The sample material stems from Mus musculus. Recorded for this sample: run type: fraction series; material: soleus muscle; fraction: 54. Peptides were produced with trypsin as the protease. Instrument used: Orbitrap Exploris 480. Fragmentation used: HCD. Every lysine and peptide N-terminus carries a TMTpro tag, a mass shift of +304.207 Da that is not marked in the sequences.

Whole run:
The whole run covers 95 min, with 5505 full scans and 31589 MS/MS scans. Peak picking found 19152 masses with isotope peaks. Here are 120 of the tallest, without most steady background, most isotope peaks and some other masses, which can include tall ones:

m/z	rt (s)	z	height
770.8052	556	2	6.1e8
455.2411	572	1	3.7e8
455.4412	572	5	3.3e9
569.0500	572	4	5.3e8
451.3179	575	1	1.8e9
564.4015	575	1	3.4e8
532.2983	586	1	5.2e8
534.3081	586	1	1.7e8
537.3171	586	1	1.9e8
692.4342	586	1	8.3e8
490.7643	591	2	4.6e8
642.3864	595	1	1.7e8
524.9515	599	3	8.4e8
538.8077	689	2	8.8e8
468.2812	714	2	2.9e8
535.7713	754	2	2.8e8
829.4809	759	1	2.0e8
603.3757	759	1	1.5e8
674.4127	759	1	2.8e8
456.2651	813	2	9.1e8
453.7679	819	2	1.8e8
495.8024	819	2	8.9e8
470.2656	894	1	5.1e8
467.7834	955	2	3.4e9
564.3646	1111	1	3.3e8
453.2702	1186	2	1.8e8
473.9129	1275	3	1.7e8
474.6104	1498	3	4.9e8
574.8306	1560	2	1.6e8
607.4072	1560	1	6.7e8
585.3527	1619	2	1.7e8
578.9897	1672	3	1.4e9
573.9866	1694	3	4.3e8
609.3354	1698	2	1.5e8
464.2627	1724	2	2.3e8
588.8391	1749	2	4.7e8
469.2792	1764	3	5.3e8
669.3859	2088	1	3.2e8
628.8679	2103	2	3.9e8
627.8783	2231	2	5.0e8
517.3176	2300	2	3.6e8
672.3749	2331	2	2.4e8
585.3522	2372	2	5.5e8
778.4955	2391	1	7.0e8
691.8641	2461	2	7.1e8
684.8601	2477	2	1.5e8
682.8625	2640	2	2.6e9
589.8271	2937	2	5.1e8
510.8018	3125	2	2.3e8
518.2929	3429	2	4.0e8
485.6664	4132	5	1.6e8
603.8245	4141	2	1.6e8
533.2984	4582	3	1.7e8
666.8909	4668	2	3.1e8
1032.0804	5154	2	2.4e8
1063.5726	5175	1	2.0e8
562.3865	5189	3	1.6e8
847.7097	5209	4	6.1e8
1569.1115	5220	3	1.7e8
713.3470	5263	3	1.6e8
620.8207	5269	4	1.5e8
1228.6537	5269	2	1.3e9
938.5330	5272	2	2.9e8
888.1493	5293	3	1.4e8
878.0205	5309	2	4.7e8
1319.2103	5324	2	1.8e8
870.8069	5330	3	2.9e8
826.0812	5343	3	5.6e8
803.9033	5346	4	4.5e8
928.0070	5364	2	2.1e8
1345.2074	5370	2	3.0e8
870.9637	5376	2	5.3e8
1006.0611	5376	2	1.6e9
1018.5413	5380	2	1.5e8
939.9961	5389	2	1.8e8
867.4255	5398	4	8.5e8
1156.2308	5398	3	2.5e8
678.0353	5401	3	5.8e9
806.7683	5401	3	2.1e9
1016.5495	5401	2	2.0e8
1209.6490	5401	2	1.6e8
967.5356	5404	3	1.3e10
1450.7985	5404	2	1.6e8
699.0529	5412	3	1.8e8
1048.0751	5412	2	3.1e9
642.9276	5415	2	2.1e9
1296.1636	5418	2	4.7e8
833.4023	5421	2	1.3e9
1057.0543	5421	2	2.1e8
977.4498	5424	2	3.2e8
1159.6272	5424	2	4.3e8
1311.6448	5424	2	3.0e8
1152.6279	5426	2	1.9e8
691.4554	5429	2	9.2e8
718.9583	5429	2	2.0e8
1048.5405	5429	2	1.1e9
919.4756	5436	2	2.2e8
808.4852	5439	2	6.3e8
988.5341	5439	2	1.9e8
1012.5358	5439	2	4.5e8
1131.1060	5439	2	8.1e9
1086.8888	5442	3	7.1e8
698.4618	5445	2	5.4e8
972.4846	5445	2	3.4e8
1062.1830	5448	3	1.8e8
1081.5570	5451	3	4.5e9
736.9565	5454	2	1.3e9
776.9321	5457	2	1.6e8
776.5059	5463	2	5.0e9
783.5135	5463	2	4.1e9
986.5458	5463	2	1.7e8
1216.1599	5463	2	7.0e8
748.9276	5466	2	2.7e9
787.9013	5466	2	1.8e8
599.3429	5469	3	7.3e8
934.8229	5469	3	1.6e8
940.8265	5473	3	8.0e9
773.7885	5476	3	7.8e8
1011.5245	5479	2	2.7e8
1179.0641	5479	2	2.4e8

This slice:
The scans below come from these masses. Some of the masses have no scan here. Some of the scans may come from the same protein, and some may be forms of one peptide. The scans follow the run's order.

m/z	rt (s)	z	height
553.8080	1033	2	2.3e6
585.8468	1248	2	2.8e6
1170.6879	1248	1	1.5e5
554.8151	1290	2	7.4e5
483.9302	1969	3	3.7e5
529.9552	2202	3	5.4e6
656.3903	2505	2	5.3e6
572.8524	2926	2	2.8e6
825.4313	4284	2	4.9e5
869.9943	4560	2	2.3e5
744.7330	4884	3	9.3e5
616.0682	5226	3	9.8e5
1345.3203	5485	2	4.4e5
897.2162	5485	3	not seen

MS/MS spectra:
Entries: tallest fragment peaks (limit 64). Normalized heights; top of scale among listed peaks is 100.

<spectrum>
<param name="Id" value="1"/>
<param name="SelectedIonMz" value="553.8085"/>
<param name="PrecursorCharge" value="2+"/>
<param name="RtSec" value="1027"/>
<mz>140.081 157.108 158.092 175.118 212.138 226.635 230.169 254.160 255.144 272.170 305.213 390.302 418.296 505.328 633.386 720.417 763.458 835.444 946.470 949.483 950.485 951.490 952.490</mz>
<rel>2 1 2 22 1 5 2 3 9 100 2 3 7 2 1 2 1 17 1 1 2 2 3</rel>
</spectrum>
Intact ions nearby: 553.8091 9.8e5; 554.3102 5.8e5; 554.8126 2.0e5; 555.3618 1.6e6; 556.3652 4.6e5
Rank 1: LSQSDPR
Assignment confidence: firm
Protein: Hypoxia-inducible factor 1-alpha inhibitor (Hif1an, Q8BLR9)
Fragment matches: {"175.12": "y1", "272.17": "y2", "418.30": "b1", "505.33": "b2", "633.39": "b3", "720.42": "b4", "835.44": "b5", "157.11": "y1-H2O", "158.09": "y1-NH3", "254.16": "y2-H2O", "255.14": "y2-NH3", "390.30": "a1", "305.21": "intact tag"}

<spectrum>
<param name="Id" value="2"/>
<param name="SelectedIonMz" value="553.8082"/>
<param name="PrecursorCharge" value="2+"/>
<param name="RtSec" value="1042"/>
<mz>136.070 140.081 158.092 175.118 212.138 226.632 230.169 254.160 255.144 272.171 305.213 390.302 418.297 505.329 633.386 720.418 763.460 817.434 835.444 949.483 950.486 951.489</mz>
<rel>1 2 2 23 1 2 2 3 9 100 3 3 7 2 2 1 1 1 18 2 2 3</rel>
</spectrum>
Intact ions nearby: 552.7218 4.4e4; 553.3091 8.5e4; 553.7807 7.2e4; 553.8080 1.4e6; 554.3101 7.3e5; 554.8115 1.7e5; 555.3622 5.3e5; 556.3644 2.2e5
The same precursor as scan 1 and at about the same time. Recurring here: scan 1's b1, b2, b3, b4, b5, y1 and y2.
Rank 1: LSQSDPR
Assignment confidence: firm
Protein: Hypoxia-inducible factor 1-alpha inhibitor (Hif1an, Q8BLR9)
Fragment matches: {"175.12": "y1", "272.17": "y2", "418.30": "b1", "505.33": "b2", "633.39": "b3", "720.42": "b4", "835.44": "b5", "158.09": "y1-NH3", "254.16": "y2-H2O", "255.14": "y2-NH3", "817.43": "b5-H2O", "390.30": "a1", "305.21": "intact tag"}

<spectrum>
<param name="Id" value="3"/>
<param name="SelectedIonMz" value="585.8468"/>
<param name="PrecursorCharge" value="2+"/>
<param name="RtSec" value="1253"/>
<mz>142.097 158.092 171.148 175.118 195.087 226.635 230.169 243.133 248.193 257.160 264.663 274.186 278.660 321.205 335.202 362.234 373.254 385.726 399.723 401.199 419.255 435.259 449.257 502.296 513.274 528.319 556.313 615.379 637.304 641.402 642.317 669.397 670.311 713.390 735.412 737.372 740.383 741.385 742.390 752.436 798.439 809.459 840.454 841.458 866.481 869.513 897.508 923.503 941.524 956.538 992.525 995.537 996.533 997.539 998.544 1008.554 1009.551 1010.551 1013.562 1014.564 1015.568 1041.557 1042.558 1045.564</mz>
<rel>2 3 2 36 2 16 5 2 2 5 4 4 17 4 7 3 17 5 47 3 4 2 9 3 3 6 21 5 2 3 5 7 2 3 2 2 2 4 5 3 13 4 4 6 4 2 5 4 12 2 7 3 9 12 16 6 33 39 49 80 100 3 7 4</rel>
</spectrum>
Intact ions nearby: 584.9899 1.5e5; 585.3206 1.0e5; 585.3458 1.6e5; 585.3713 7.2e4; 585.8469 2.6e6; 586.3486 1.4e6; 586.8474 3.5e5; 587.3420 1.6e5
Rank 1: GGHLEVVR
Assignment confidence: firm
Protein: Ankyrin repeat domain-containing protein 2 (Ankrd2, Q9WV06)
Fragment matches: {"175.12": "y1", "274.19": "y2", "373.25": "y3", "502.30": "y4", "615.38": "y5", "752.44": "y6", "809.46": "y7", "362.23": "b1", "419.26": "b2", "556.31": "b3", "669.40": "b4", "335.20": "b4^2", "798.44": "b5", "399.72": "b5^2", "897.51": "b6", "449.26": "b6^2", "158.09": "y1-NH3", "257.16": "y2-NH3", "735.41": "y6-NH3", "528.32": "a3", "641.40": "a4", "869.51": "a6"}

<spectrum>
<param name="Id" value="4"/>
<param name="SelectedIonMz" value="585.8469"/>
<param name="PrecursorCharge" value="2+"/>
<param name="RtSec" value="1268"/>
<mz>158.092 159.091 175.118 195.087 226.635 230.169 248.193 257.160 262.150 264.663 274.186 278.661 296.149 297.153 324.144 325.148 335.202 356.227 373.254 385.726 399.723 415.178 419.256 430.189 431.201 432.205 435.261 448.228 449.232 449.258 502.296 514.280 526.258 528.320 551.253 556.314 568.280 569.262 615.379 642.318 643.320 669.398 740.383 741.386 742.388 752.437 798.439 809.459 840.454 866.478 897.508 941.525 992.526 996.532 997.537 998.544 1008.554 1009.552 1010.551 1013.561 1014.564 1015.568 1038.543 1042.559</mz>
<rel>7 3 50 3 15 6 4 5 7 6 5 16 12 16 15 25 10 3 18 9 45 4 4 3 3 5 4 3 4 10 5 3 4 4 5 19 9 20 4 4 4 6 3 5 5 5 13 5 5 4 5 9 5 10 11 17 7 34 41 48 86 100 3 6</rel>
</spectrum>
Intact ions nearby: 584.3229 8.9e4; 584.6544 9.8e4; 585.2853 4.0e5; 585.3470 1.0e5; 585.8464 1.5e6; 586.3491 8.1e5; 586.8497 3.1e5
Same precursor as scan 3 and at about the same time. The peaks in common include that scan's b6^2, y1, y2, y3, y4, y5, y6 and y7.
Rank 1: GGHLEVVR
Assignment confidence: firm
Protein: Ankyrin repeat domain-containing protein 2 (Ankrd2, Q9WV06)
Fragment matches: {"175.12": "y1", "274.19": "y2", "373.25": "y3", "502.30": "y4", "615.38": "y5", "752.44": "y6", "809.46": "y7", "419.26": "b2", "556.31": "b3", "669.40": "b4", "335.20": "b4^2", "798.44": "b5", "399.72": "b5^2", "897.51": "b6", "449.26": "b6^2", "158.09": "y1-NH3", "257.16": "y2-NH3", "356.23": "y3-NH3", "528.32": "a3"}

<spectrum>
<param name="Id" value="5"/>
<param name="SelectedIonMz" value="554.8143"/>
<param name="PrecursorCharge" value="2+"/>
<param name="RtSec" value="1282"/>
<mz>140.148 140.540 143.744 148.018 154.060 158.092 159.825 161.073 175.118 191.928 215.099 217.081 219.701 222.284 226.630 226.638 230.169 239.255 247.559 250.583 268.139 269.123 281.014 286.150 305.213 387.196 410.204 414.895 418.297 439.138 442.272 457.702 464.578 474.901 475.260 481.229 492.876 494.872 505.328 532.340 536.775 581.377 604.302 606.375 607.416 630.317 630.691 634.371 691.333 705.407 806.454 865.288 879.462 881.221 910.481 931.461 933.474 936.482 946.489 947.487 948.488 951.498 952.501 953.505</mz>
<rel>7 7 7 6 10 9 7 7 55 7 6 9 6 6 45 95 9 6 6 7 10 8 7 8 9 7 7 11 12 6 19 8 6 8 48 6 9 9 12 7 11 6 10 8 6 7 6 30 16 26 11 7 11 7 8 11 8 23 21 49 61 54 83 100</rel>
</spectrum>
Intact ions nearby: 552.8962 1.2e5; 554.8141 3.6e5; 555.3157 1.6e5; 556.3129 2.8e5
Rank 1: LSEATQR
Assignment confidence: firm
Protein: Uveal autoantigen with coiled-coil domains and ankyrin repeats (Uaca, Q8CGB3)
Fragment matches: {"175.12": "y1", "475.26": "y4", "604.30": "y5", "691.33": "y6", "418.30": "b1", "505.33": "b2", "634.37": "b3", "705.41": "b4", "806.45": "b5", "158.09": "y1-NH3", "286.15": "y2-NH3", "387.20": "y3-NH3", "606.38": "a3", "305.21": "intact tag"}

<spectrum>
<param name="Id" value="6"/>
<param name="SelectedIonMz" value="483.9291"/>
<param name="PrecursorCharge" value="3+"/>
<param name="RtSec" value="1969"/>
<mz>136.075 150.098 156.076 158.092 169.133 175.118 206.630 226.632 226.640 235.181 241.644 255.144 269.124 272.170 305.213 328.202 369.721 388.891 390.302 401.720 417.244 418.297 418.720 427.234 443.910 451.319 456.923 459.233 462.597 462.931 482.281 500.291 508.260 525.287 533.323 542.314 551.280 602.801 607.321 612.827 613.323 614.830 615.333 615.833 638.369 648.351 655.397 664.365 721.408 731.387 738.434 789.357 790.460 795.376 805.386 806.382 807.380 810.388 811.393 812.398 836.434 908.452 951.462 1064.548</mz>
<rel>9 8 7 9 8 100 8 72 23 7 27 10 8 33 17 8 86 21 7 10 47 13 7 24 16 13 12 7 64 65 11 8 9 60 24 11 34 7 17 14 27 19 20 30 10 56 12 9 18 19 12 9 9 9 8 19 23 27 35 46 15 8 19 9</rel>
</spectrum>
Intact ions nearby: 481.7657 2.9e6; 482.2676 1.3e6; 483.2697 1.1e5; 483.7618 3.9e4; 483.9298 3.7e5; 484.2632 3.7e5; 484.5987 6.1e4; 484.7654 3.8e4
Rank 1: LDDM(ox)INRPR
Assignment confidence: firm
Protein: Ubiquitin carboxyl-terminal hydrolase 9X (Usp9x, P70398)
Fragment matches: {"175.12": "y1", "272.17": "y2", "542.31": "y4", "655.40": "y5", "328.20": "y5^2", "401.72": "y6^2", "459.23": "y7^2", "418.30": "b1", "533.32": "b2", "648.35": "b3", "158.09": "y1-NH3", "255.14": "y2-NH3", "525.29": "y4-NH3", "638.37": "y5-NH3", "738.43": "y6-CH4SO", "369.72": "y6-CH4SO^2", "427.23": "y7-CH4SO^2", "731.39": "b4-CH4SO", "390.30": "a1", "462.60": "precursor-CH4SO^3", "305.21": "intact tag", "462.93": "precursor-CH4SO^3 isotope"}

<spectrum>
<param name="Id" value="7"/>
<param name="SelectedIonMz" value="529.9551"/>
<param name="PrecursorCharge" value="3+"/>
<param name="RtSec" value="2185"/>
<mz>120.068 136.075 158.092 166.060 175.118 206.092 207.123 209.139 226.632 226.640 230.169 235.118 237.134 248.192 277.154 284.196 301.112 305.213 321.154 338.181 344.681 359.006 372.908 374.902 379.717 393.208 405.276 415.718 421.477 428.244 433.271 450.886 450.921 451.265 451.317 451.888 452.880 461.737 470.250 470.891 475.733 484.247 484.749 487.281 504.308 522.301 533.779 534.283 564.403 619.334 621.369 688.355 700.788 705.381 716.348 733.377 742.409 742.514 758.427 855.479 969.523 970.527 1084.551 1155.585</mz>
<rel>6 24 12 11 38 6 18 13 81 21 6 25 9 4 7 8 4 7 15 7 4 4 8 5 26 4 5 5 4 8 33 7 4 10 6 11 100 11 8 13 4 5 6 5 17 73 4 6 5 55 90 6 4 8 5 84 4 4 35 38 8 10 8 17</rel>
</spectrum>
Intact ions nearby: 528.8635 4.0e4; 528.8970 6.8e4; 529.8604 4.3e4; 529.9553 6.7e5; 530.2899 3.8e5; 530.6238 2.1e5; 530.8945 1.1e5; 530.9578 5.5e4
Rank 1: QADNPHVALYR
Assignment confidence: firm
Protein: Hypoxia up-regulated protein 1 (Hyou1, Q9JKR6)
Fragment matches: {"175.12": "y1", "338.18": "y2", "451.27": "y3", "522.30": "y4", "621.37": "y5", "758.43": "y6", "379.72": "y6^2", "855.48": "y7", "428.24": "y7^2", "969.52": "y8", "1084.55": "y9", "1155.59": "y10", "433.27": "b1", "504.31": "b2", "619.33": "b3", "733.38": "b4", "484.25": "b6^2", "533.78": "b7^2", "158.09": "y1-NH3", "321.15": "y2-NH3", "487.28": "b2-NH3", "716.35": "b4-NH3", "475.73": "b6-NH3^2", "405.28": "a1", "705.38": "a4", "207.12": "internal-PH-CO", "209.14": "internal-HV-CO", "235.12": "internal-PH", "237.13": "internal-HV", "277.15": "internal-LY", "284.20": "internal-VAL", "301.11": "internal-ADN", "136.08": "immonium Y", "305.21": "intact tag", "484.75": "b6^2 isotope", "970.53": "y8 isotope"}

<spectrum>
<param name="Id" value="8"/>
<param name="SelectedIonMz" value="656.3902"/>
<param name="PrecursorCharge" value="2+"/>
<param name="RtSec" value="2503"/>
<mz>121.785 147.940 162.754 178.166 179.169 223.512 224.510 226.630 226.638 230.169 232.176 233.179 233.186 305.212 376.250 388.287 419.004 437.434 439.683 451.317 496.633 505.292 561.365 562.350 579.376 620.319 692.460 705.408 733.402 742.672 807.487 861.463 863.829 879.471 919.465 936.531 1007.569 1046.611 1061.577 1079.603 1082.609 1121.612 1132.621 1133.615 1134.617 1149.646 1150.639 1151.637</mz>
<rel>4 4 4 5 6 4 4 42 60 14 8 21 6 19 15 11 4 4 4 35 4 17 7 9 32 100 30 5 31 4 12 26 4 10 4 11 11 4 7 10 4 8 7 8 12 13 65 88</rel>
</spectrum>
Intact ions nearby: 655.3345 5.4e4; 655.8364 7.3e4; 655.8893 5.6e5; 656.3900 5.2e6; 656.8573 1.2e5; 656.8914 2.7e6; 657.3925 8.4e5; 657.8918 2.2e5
Rank 1: AEDVAAK
Assignment confidence: fair
Protein: Gap junction gamma-2 protein (Gjc2, Q8BQU6), if the peptide is right
Fragment matches: {"451.32": "y1", "692.46": "y4", "807.49": "y5", "936.53": "y6", "376.25": "b1", "505.29": "b2", "620.32": "b3", "861.46": "b6", "305.21": "intact tag"}

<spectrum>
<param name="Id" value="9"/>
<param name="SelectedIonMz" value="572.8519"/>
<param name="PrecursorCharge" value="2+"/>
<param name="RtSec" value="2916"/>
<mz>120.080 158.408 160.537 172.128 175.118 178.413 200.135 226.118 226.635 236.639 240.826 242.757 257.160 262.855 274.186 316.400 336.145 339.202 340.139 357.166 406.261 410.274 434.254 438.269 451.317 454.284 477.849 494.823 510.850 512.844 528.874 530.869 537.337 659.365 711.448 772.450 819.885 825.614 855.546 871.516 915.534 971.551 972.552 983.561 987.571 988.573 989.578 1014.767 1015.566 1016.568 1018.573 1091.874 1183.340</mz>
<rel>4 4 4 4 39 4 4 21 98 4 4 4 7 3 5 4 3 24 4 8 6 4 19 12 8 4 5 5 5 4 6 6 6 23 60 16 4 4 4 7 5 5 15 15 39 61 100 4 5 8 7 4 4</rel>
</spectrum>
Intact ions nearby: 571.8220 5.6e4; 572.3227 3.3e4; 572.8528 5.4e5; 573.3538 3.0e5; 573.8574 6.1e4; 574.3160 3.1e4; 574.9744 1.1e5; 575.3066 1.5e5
Rank 1: EPQLVVR
Assignment confidence: good
Protein: Alpha-ketoglutarate-dependent dioxygenase alkB homolog 3 (Alkbh3, Q8K1E6)
Fragment matches: {"175.12": "y1", "274.19": "y2", "711.45": "y6", "434.25": "b1", "659.37": "b3", "772.45": "b4", "871.52": "b5", "257.16": "y2-NH3", "406.26": "a1", "339.20": "internal-PQL", "438.27": "internal-PQLV", "537.34": "internal-PQLVV"}

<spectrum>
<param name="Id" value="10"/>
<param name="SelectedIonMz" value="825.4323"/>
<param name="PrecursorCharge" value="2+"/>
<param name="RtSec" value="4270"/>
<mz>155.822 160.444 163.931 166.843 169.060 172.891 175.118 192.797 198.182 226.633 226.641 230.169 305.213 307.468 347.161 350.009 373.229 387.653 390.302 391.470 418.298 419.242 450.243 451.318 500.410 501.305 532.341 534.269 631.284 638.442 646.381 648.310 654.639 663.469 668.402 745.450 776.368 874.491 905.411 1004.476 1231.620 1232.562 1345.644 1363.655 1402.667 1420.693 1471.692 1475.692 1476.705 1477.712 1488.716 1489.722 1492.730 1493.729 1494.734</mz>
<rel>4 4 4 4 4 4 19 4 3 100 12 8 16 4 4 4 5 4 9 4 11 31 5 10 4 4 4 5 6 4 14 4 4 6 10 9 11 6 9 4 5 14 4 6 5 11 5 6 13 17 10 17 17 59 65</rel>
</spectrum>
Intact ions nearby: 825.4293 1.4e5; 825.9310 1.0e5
Rank 1: INNVEQNDMLR
Assignment confidence: firm
Protein: Sodium/hydrogen exchanger 7 (Slc9a7, Q8BLV3)
Fragment matches: {"175.12": "y1", "419.24": "y3", "534.27": "y4", "648.31": "y5", "776.37": "y6", "905.41": "y7", "1004.48": "y8", "1232.56": "y10", "418.30": "b1", "532.34": "b2", "646.38": "b3", "745.45": "b4", "874.49": "b5", "1231.62": "b8", "631.28": "y5-NH3", "390.30": "a1", "305.21": "intact tag"}

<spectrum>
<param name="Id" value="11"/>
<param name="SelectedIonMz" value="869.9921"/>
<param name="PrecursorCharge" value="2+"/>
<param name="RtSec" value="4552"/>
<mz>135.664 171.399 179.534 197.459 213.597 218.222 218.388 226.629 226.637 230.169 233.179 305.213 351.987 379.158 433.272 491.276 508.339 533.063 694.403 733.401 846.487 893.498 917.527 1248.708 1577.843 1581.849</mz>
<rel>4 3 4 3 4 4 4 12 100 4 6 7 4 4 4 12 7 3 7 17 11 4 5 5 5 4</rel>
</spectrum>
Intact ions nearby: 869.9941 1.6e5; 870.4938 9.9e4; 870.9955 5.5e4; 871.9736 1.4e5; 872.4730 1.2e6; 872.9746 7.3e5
Rank 1: ADLELAQGEGK
Assignment confidence: firm
Protein: Pericentrin (Pcnt, P48725)
Fragment matches: {"508.34": "y2", "694.40": "y4", "893.50": "y6", "1248.71": "y9", "491.28": "b2", "733.40": "b4", "846.49": "b5", "917.53": "b6", "305.21": "intact tag"}

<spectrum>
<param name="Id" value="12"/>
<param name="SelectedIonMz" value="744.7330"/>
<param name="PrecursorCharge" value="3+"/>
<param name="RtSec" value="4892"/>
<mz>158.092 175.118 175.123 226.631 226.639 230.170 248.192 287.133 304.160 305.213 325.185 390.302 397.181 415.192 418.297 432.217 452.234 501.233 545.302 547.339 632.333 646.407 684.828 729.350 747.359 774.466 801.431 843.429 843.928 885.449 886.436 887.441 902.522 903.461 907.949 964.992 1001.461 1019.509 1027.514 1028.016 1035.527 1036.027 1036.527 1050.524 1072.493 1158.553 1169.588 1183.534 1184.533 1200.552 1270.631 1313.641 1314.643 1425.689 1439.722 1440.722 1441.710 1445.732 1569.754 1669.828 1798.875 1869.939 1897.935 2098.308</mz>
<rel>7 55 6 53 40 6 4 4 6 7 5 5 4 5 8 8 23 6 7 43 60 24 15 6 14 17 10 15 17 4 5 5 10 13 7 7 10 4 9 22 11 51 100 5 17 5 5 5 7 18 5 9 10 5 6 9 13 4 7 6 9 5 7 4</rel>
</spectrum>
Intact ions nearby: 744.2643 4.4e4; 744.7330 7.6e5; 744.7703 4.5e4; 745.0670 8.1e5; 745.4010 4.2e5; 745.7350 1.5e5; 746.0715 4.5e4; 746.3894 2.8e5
Rank 1: LEVQQLQADRDSLQER
Assignment confidence: firm
Protein: Nestin (Nes, Q6P5H2)
Fragment matches: {"175.12": "y1", "304.16": "y2", "432.22": "y3", "545.30": "y4", "632.33": "y5", "747.36": "y6", "903.46": "y7", "452.23": "y7^2", "843.43": "y14^2", "907.95": "y15^2", "418.30": "b1", "547.34": "b2", "646.41": "b3", "774.47": "b4", "902.52": "b5", "158.09": "y1-NH3", "287.13": "y2-NH3", "415.19": "y3-NH3", "729.35": "y6-H2O", "885.45": "y7-H2O", "886.44": "y7-NH3", "1001.46": "y8-NH3", "501.23": "y8-NH3^2", "1072.49": "y9-NH3", "1200.55": "y10-NH3", "1313.64": "y11-NH3", "1440.72": "y12-H2O", "1569.75": "y13-NH3", "390.30": "a1", "305.21": "intact tag", "843.93": "y14^2 isotope", "887.44": "y7-NH3 isotope", "1314.64": "y11-NH3 isotope"}

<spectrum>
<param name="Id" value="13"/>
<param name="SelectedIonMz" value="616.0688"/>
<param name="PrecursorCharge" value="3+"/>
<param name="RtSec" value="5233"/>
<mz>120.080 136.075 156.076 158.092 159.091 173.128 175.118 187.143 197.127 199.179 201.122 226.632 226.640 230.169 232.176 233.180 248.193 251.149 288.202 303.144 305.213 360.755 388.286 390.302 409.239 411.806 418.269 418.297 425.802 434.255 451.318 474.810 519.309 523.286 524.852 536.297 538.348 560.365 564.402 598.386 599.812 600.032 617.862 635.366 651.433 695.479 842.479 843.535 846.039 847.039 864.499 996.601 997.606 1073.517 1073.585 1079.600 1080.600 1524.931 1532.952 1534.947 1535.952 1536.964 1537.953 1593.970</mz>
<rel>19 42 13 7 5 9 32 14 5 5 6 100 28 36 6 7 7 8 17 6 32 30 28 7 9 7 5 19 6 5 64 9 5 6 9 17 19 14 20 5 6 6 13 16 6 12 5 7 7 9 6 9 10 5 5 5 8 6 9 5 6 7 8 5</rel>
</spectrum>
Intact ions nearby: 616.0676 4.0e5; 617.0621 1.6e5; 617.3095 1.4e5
Rank 1: LKPTFISK
Assignment confidence: firm
Protein: Cardiolipin synthase (CMP-forming) (Crls1, Q80ZM8)
Fragment matches: {"451.32": "y1", "538.35": "y2", "651.43": "y3", "996.60": "y6", "418.30": "b1", "425.80": "b2^2", "524.85": "b4^2", "598.39": "b5^2", "390.30": "a1", "120.08": "immonium F", "305.21": "intact tag", "997.61": "y6 isotope"}

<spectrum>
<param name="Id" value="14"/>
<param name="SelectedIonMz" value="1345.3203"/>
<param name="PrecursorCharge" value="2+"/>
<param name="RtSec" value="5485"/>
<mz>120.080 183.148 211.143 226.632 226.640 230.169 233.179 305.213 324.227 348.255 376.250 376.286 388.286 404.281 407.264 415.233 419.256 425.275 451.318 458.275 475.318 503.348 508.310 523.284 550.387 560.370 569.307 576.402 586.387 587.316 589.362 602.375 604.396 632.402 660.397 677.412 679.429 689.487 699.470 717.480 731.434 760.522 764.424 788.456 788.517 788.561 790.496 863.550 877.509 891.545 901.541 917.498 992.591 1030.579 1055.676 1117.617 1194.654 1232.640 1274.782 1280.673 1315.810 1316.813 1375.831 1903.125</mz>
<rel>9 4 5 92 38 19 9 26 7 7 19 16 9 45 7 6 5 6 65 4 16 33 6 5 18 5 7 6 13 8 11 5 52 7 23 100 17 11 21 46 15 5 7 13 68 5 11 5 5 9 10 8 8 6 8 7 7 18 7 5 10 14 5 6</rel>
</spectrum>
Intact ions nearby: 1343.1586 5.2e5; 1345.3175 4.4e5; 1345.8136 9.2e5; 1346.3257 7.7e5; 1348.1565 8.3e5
Rank 1: VVTIAPGLFATPLLTTLPEK
Assignment confidence: firm
Protein: 3-hydroxyacyl-CoA dehydrogenase type-2 (Hsd17b10, O08756)
Fragment matches: {"451.32": "y1", "677.41": "y3", "790.50": "y4", "891.55": "y5", "992.59": "y6", "1315.81": "y9", "404.28": "b1", "503.35": "b2", "604.40": "b3", "717.48": "b4", "788.52": "b5", "1055.68": "b8", "586.39": "b3-H2O", "699.47": "b4-H2O", "376.29": "a1", "576.40": "a3", "689.49": "a4", "760.52": "a5", "183.15": "internal-PL-CO", "211.14": "internal-PL", "324.23": "internal-PLL", "415.23": "internal-PGLF", "425.28": "internal-TPLL", "587.32": "internal-PGLFAT", "120.08": "immonium F", "305.21": "intact tag", "1316.81": "y9 isotope"}

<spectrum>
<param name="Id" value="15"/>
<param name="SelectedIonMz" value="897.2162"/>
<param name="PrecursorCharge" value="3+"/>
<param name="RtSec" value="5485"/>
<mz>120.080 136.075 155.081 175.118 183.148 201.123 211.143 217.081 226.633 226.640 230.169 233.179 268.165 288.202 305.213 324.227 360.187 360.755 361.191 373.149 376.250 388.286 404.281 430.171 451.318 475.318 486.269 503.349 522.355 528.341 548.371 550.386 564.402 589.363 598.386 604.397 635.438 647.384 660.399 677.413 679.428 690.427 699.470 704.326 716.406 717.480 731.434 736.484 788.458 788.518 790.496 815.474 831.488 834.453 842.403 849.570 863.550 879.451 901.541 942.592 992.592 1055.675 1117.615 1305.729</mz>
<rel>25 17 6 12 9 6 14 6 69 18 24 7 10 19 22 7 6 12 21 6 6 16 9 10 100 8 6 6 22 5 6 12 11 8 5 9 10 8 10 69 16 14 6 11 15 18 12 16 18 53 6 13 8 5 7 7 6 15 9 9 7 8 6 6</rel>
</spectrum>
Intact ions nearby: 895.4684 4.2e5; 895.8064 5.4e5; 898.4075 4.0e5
Same neutral mass as scan 14, in a different charge state and at about the same time. The peaks in common include that scan's b3, b4, b5, b8, y1, y3, y4 and y6.
Rank 1: VVTIAPGLFATPLLTTLPEK
Assignment confidence: firm
Protein: 3-hydroxyacyl-CoA dehydrogenase type-2 (Hsd17b10, O08756)
Fragment matches: {"451.32": "y1", "677.41": "y3", "790.50": "y4", "992.59": "y6", "404.28": "b1", "503.35": "b2", "604.40": "b3", "717.48": "b4", "788.52": "b5", "942.59": "b7", "1055.68": "b8", "699.47": "b4-H2O", "268.17": "internal-PGL", "324.23": "internal-PLL", "486.27": "internal-PGLFA", "120.08": "immonium F", "305.21": "intact tag"}

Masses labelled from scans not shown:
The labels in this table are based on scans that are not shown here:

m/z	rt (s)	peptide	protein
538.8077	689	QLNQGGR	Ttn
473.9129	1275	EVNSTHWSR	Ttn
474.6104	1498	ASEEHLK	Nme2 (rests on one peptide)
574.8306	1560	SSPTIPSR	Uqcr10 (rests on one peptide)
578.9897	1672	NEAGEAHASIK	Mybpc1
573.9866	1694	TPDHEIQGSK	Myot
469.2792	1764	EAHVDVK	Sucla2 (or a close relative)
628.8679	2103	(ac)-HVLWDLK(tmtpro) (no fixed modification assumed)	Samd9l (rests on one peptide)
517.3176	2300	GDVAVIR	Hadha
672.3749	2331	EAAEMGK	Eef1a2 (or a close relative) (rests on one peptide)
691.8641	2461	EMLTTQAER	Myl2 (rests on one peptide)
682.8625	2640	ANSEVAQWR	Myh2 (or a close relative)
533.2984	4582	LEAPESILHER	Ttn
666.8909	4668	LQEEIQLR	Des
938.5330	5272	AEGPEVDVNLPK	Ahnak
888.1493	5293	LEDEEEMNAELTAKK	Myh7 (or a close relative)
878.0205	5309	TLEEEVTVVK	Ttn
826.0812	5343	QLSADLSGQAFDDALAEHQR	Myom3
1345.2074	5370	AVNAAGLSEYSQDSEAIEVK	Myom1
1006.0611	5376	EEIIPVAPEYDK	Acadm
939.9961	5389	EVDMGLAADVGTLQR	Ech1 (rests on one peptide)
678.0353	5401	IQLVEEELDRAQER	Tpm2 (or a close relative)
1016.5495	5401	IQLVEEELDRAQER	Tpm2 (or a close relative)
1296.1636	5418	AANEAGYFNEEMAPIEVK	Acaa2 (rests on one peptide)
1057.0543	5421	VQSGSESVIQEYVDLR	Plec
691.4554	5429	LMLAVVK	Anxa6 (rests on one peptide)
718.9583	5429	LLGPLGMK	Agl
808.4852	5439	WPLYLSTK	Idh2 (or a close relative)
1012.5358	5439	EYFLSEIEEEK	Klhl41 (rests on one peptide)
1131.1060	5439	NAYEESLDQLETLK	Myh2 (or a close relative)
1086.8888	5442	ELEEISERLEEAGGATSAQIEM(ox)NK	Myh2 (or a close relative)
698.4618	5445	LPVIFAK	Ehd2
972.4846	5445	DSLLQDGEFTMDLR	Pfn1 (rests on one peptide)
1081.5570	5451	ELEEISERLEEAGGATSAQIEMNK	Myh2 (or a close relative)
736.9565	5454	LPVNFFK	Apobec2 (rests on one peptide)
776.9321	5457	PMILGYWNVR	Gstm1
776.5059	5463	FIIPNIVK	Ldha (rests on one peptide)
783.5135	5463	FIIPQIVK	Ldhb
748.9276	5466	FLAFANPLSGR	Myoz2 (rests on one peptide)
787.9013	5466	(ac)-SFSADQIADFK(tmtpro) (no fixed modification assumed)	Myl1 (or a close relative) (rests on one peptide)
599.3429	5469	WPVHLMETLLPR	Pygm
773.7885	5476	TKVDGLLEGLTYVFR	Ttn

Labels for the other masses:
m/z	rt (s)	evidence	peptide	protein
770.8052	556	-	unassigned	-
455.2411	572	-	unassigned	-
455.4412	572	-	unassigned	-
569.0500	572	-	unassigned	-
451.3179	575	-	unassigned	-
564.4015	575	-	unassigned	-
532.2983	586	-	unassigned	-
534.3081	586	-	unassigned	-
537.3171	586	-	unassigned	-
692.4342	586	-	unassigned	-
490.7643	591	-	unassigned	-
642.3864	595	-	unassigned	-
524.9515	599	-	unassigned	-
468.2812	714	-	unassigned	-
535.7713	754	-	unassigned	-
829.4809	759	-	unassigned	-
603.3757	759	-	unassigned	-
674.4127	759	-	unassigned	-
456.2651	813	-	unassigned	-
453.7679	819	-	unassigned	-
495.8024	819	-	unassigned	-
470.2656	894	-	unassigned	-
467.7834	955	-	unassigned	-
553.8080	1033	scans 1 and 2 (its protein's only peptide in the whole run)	LSQSDPR	Hif1an (rests on one peptide)
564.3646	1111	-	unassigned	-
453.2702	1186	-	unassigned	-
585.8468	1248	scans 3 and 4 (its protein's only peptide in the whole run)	GGHLEVVR	Ankrd2 (rests on one peptide)
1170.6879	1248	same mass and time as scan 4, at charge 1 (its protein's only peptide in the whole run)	GGHLEVVR	Ankrd2 (rests on one peptide)
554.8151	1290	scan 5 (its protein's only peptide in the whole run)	LSEATQR	Uaca (rests on one peptide)
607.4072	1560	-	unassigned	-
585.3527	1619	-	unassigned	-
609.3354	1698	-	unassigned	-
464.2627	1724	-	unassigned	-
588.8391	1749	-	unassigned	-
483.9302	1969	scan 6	LDDM(ox)INRPR	Usp9x
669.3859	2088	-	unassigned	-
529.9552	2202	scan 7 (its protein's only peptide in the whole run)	QADNPHVALYR	Hyou1 (rests on one peptide)
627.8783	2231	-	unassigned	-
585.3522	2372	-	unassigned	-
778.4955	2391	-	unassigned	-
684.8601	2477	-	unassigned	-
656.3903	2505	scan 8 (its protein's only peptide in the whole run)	AEDVAAK (uncertain)	Gjc2, if the peptide is right (rests on one peptide)
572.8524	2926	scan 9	EPQLVVR	Alkbh3
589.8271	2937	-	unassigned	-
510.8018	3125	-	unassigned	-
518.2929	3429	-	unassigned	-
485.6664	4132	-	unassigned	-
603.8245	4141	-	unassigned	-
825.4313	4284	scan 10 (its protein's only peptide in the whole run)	INNVEQNDMLR	Slc9a7 (rests on one peptide)
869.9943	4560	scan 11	ADLELAQGEGK	Pcnt
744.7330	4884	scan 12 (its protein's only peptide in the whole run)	LEVQQLQADRDSLQER	Nes (rests on one peptide)
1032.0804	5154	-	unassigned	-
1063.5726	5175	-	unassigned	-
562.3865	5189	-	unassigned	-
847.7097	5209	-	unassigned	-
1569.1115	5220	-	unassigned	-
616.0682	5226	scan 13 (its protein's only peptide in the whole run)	LKPTFISK	Crls1 (rests on one peptide)
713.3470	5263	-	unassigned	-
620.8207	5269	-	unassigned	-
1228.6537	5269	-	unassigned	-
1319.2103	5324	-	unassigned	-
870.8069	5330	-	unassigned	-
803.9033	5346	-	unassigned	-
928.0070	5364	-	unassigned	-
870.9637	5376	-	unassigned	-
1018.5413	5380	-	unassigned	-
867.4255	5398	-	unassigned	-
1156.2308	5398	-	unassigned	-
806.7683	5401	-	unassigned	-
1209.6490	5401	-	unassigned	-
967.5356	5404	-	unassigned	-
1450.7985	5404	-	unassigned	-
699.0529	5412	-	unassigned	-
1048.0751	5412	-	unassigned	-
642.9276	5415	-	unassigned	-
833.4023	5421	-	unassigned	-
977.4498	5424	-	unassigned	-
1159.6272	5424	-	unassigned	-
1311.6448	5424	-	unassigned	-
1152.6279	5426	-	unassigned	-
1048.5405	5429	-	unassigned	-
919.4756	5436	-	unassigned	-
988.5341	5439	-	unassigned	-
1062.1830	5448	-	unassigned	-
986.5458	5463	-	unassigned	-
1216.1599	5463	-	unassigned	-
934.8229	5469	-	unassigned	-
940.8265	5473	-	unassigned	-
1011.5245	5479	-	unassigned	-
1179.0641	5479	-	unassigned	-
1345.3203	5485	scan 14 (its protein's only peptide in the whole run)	VVTIAPGLFATPLLTTLPEK	Hsd17b10 (rests on one peptide)
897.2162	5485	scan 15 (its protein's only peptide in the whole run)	VVTIAPGLFATPLLTTLPEK	Hsd17b10 (rests on one peptide)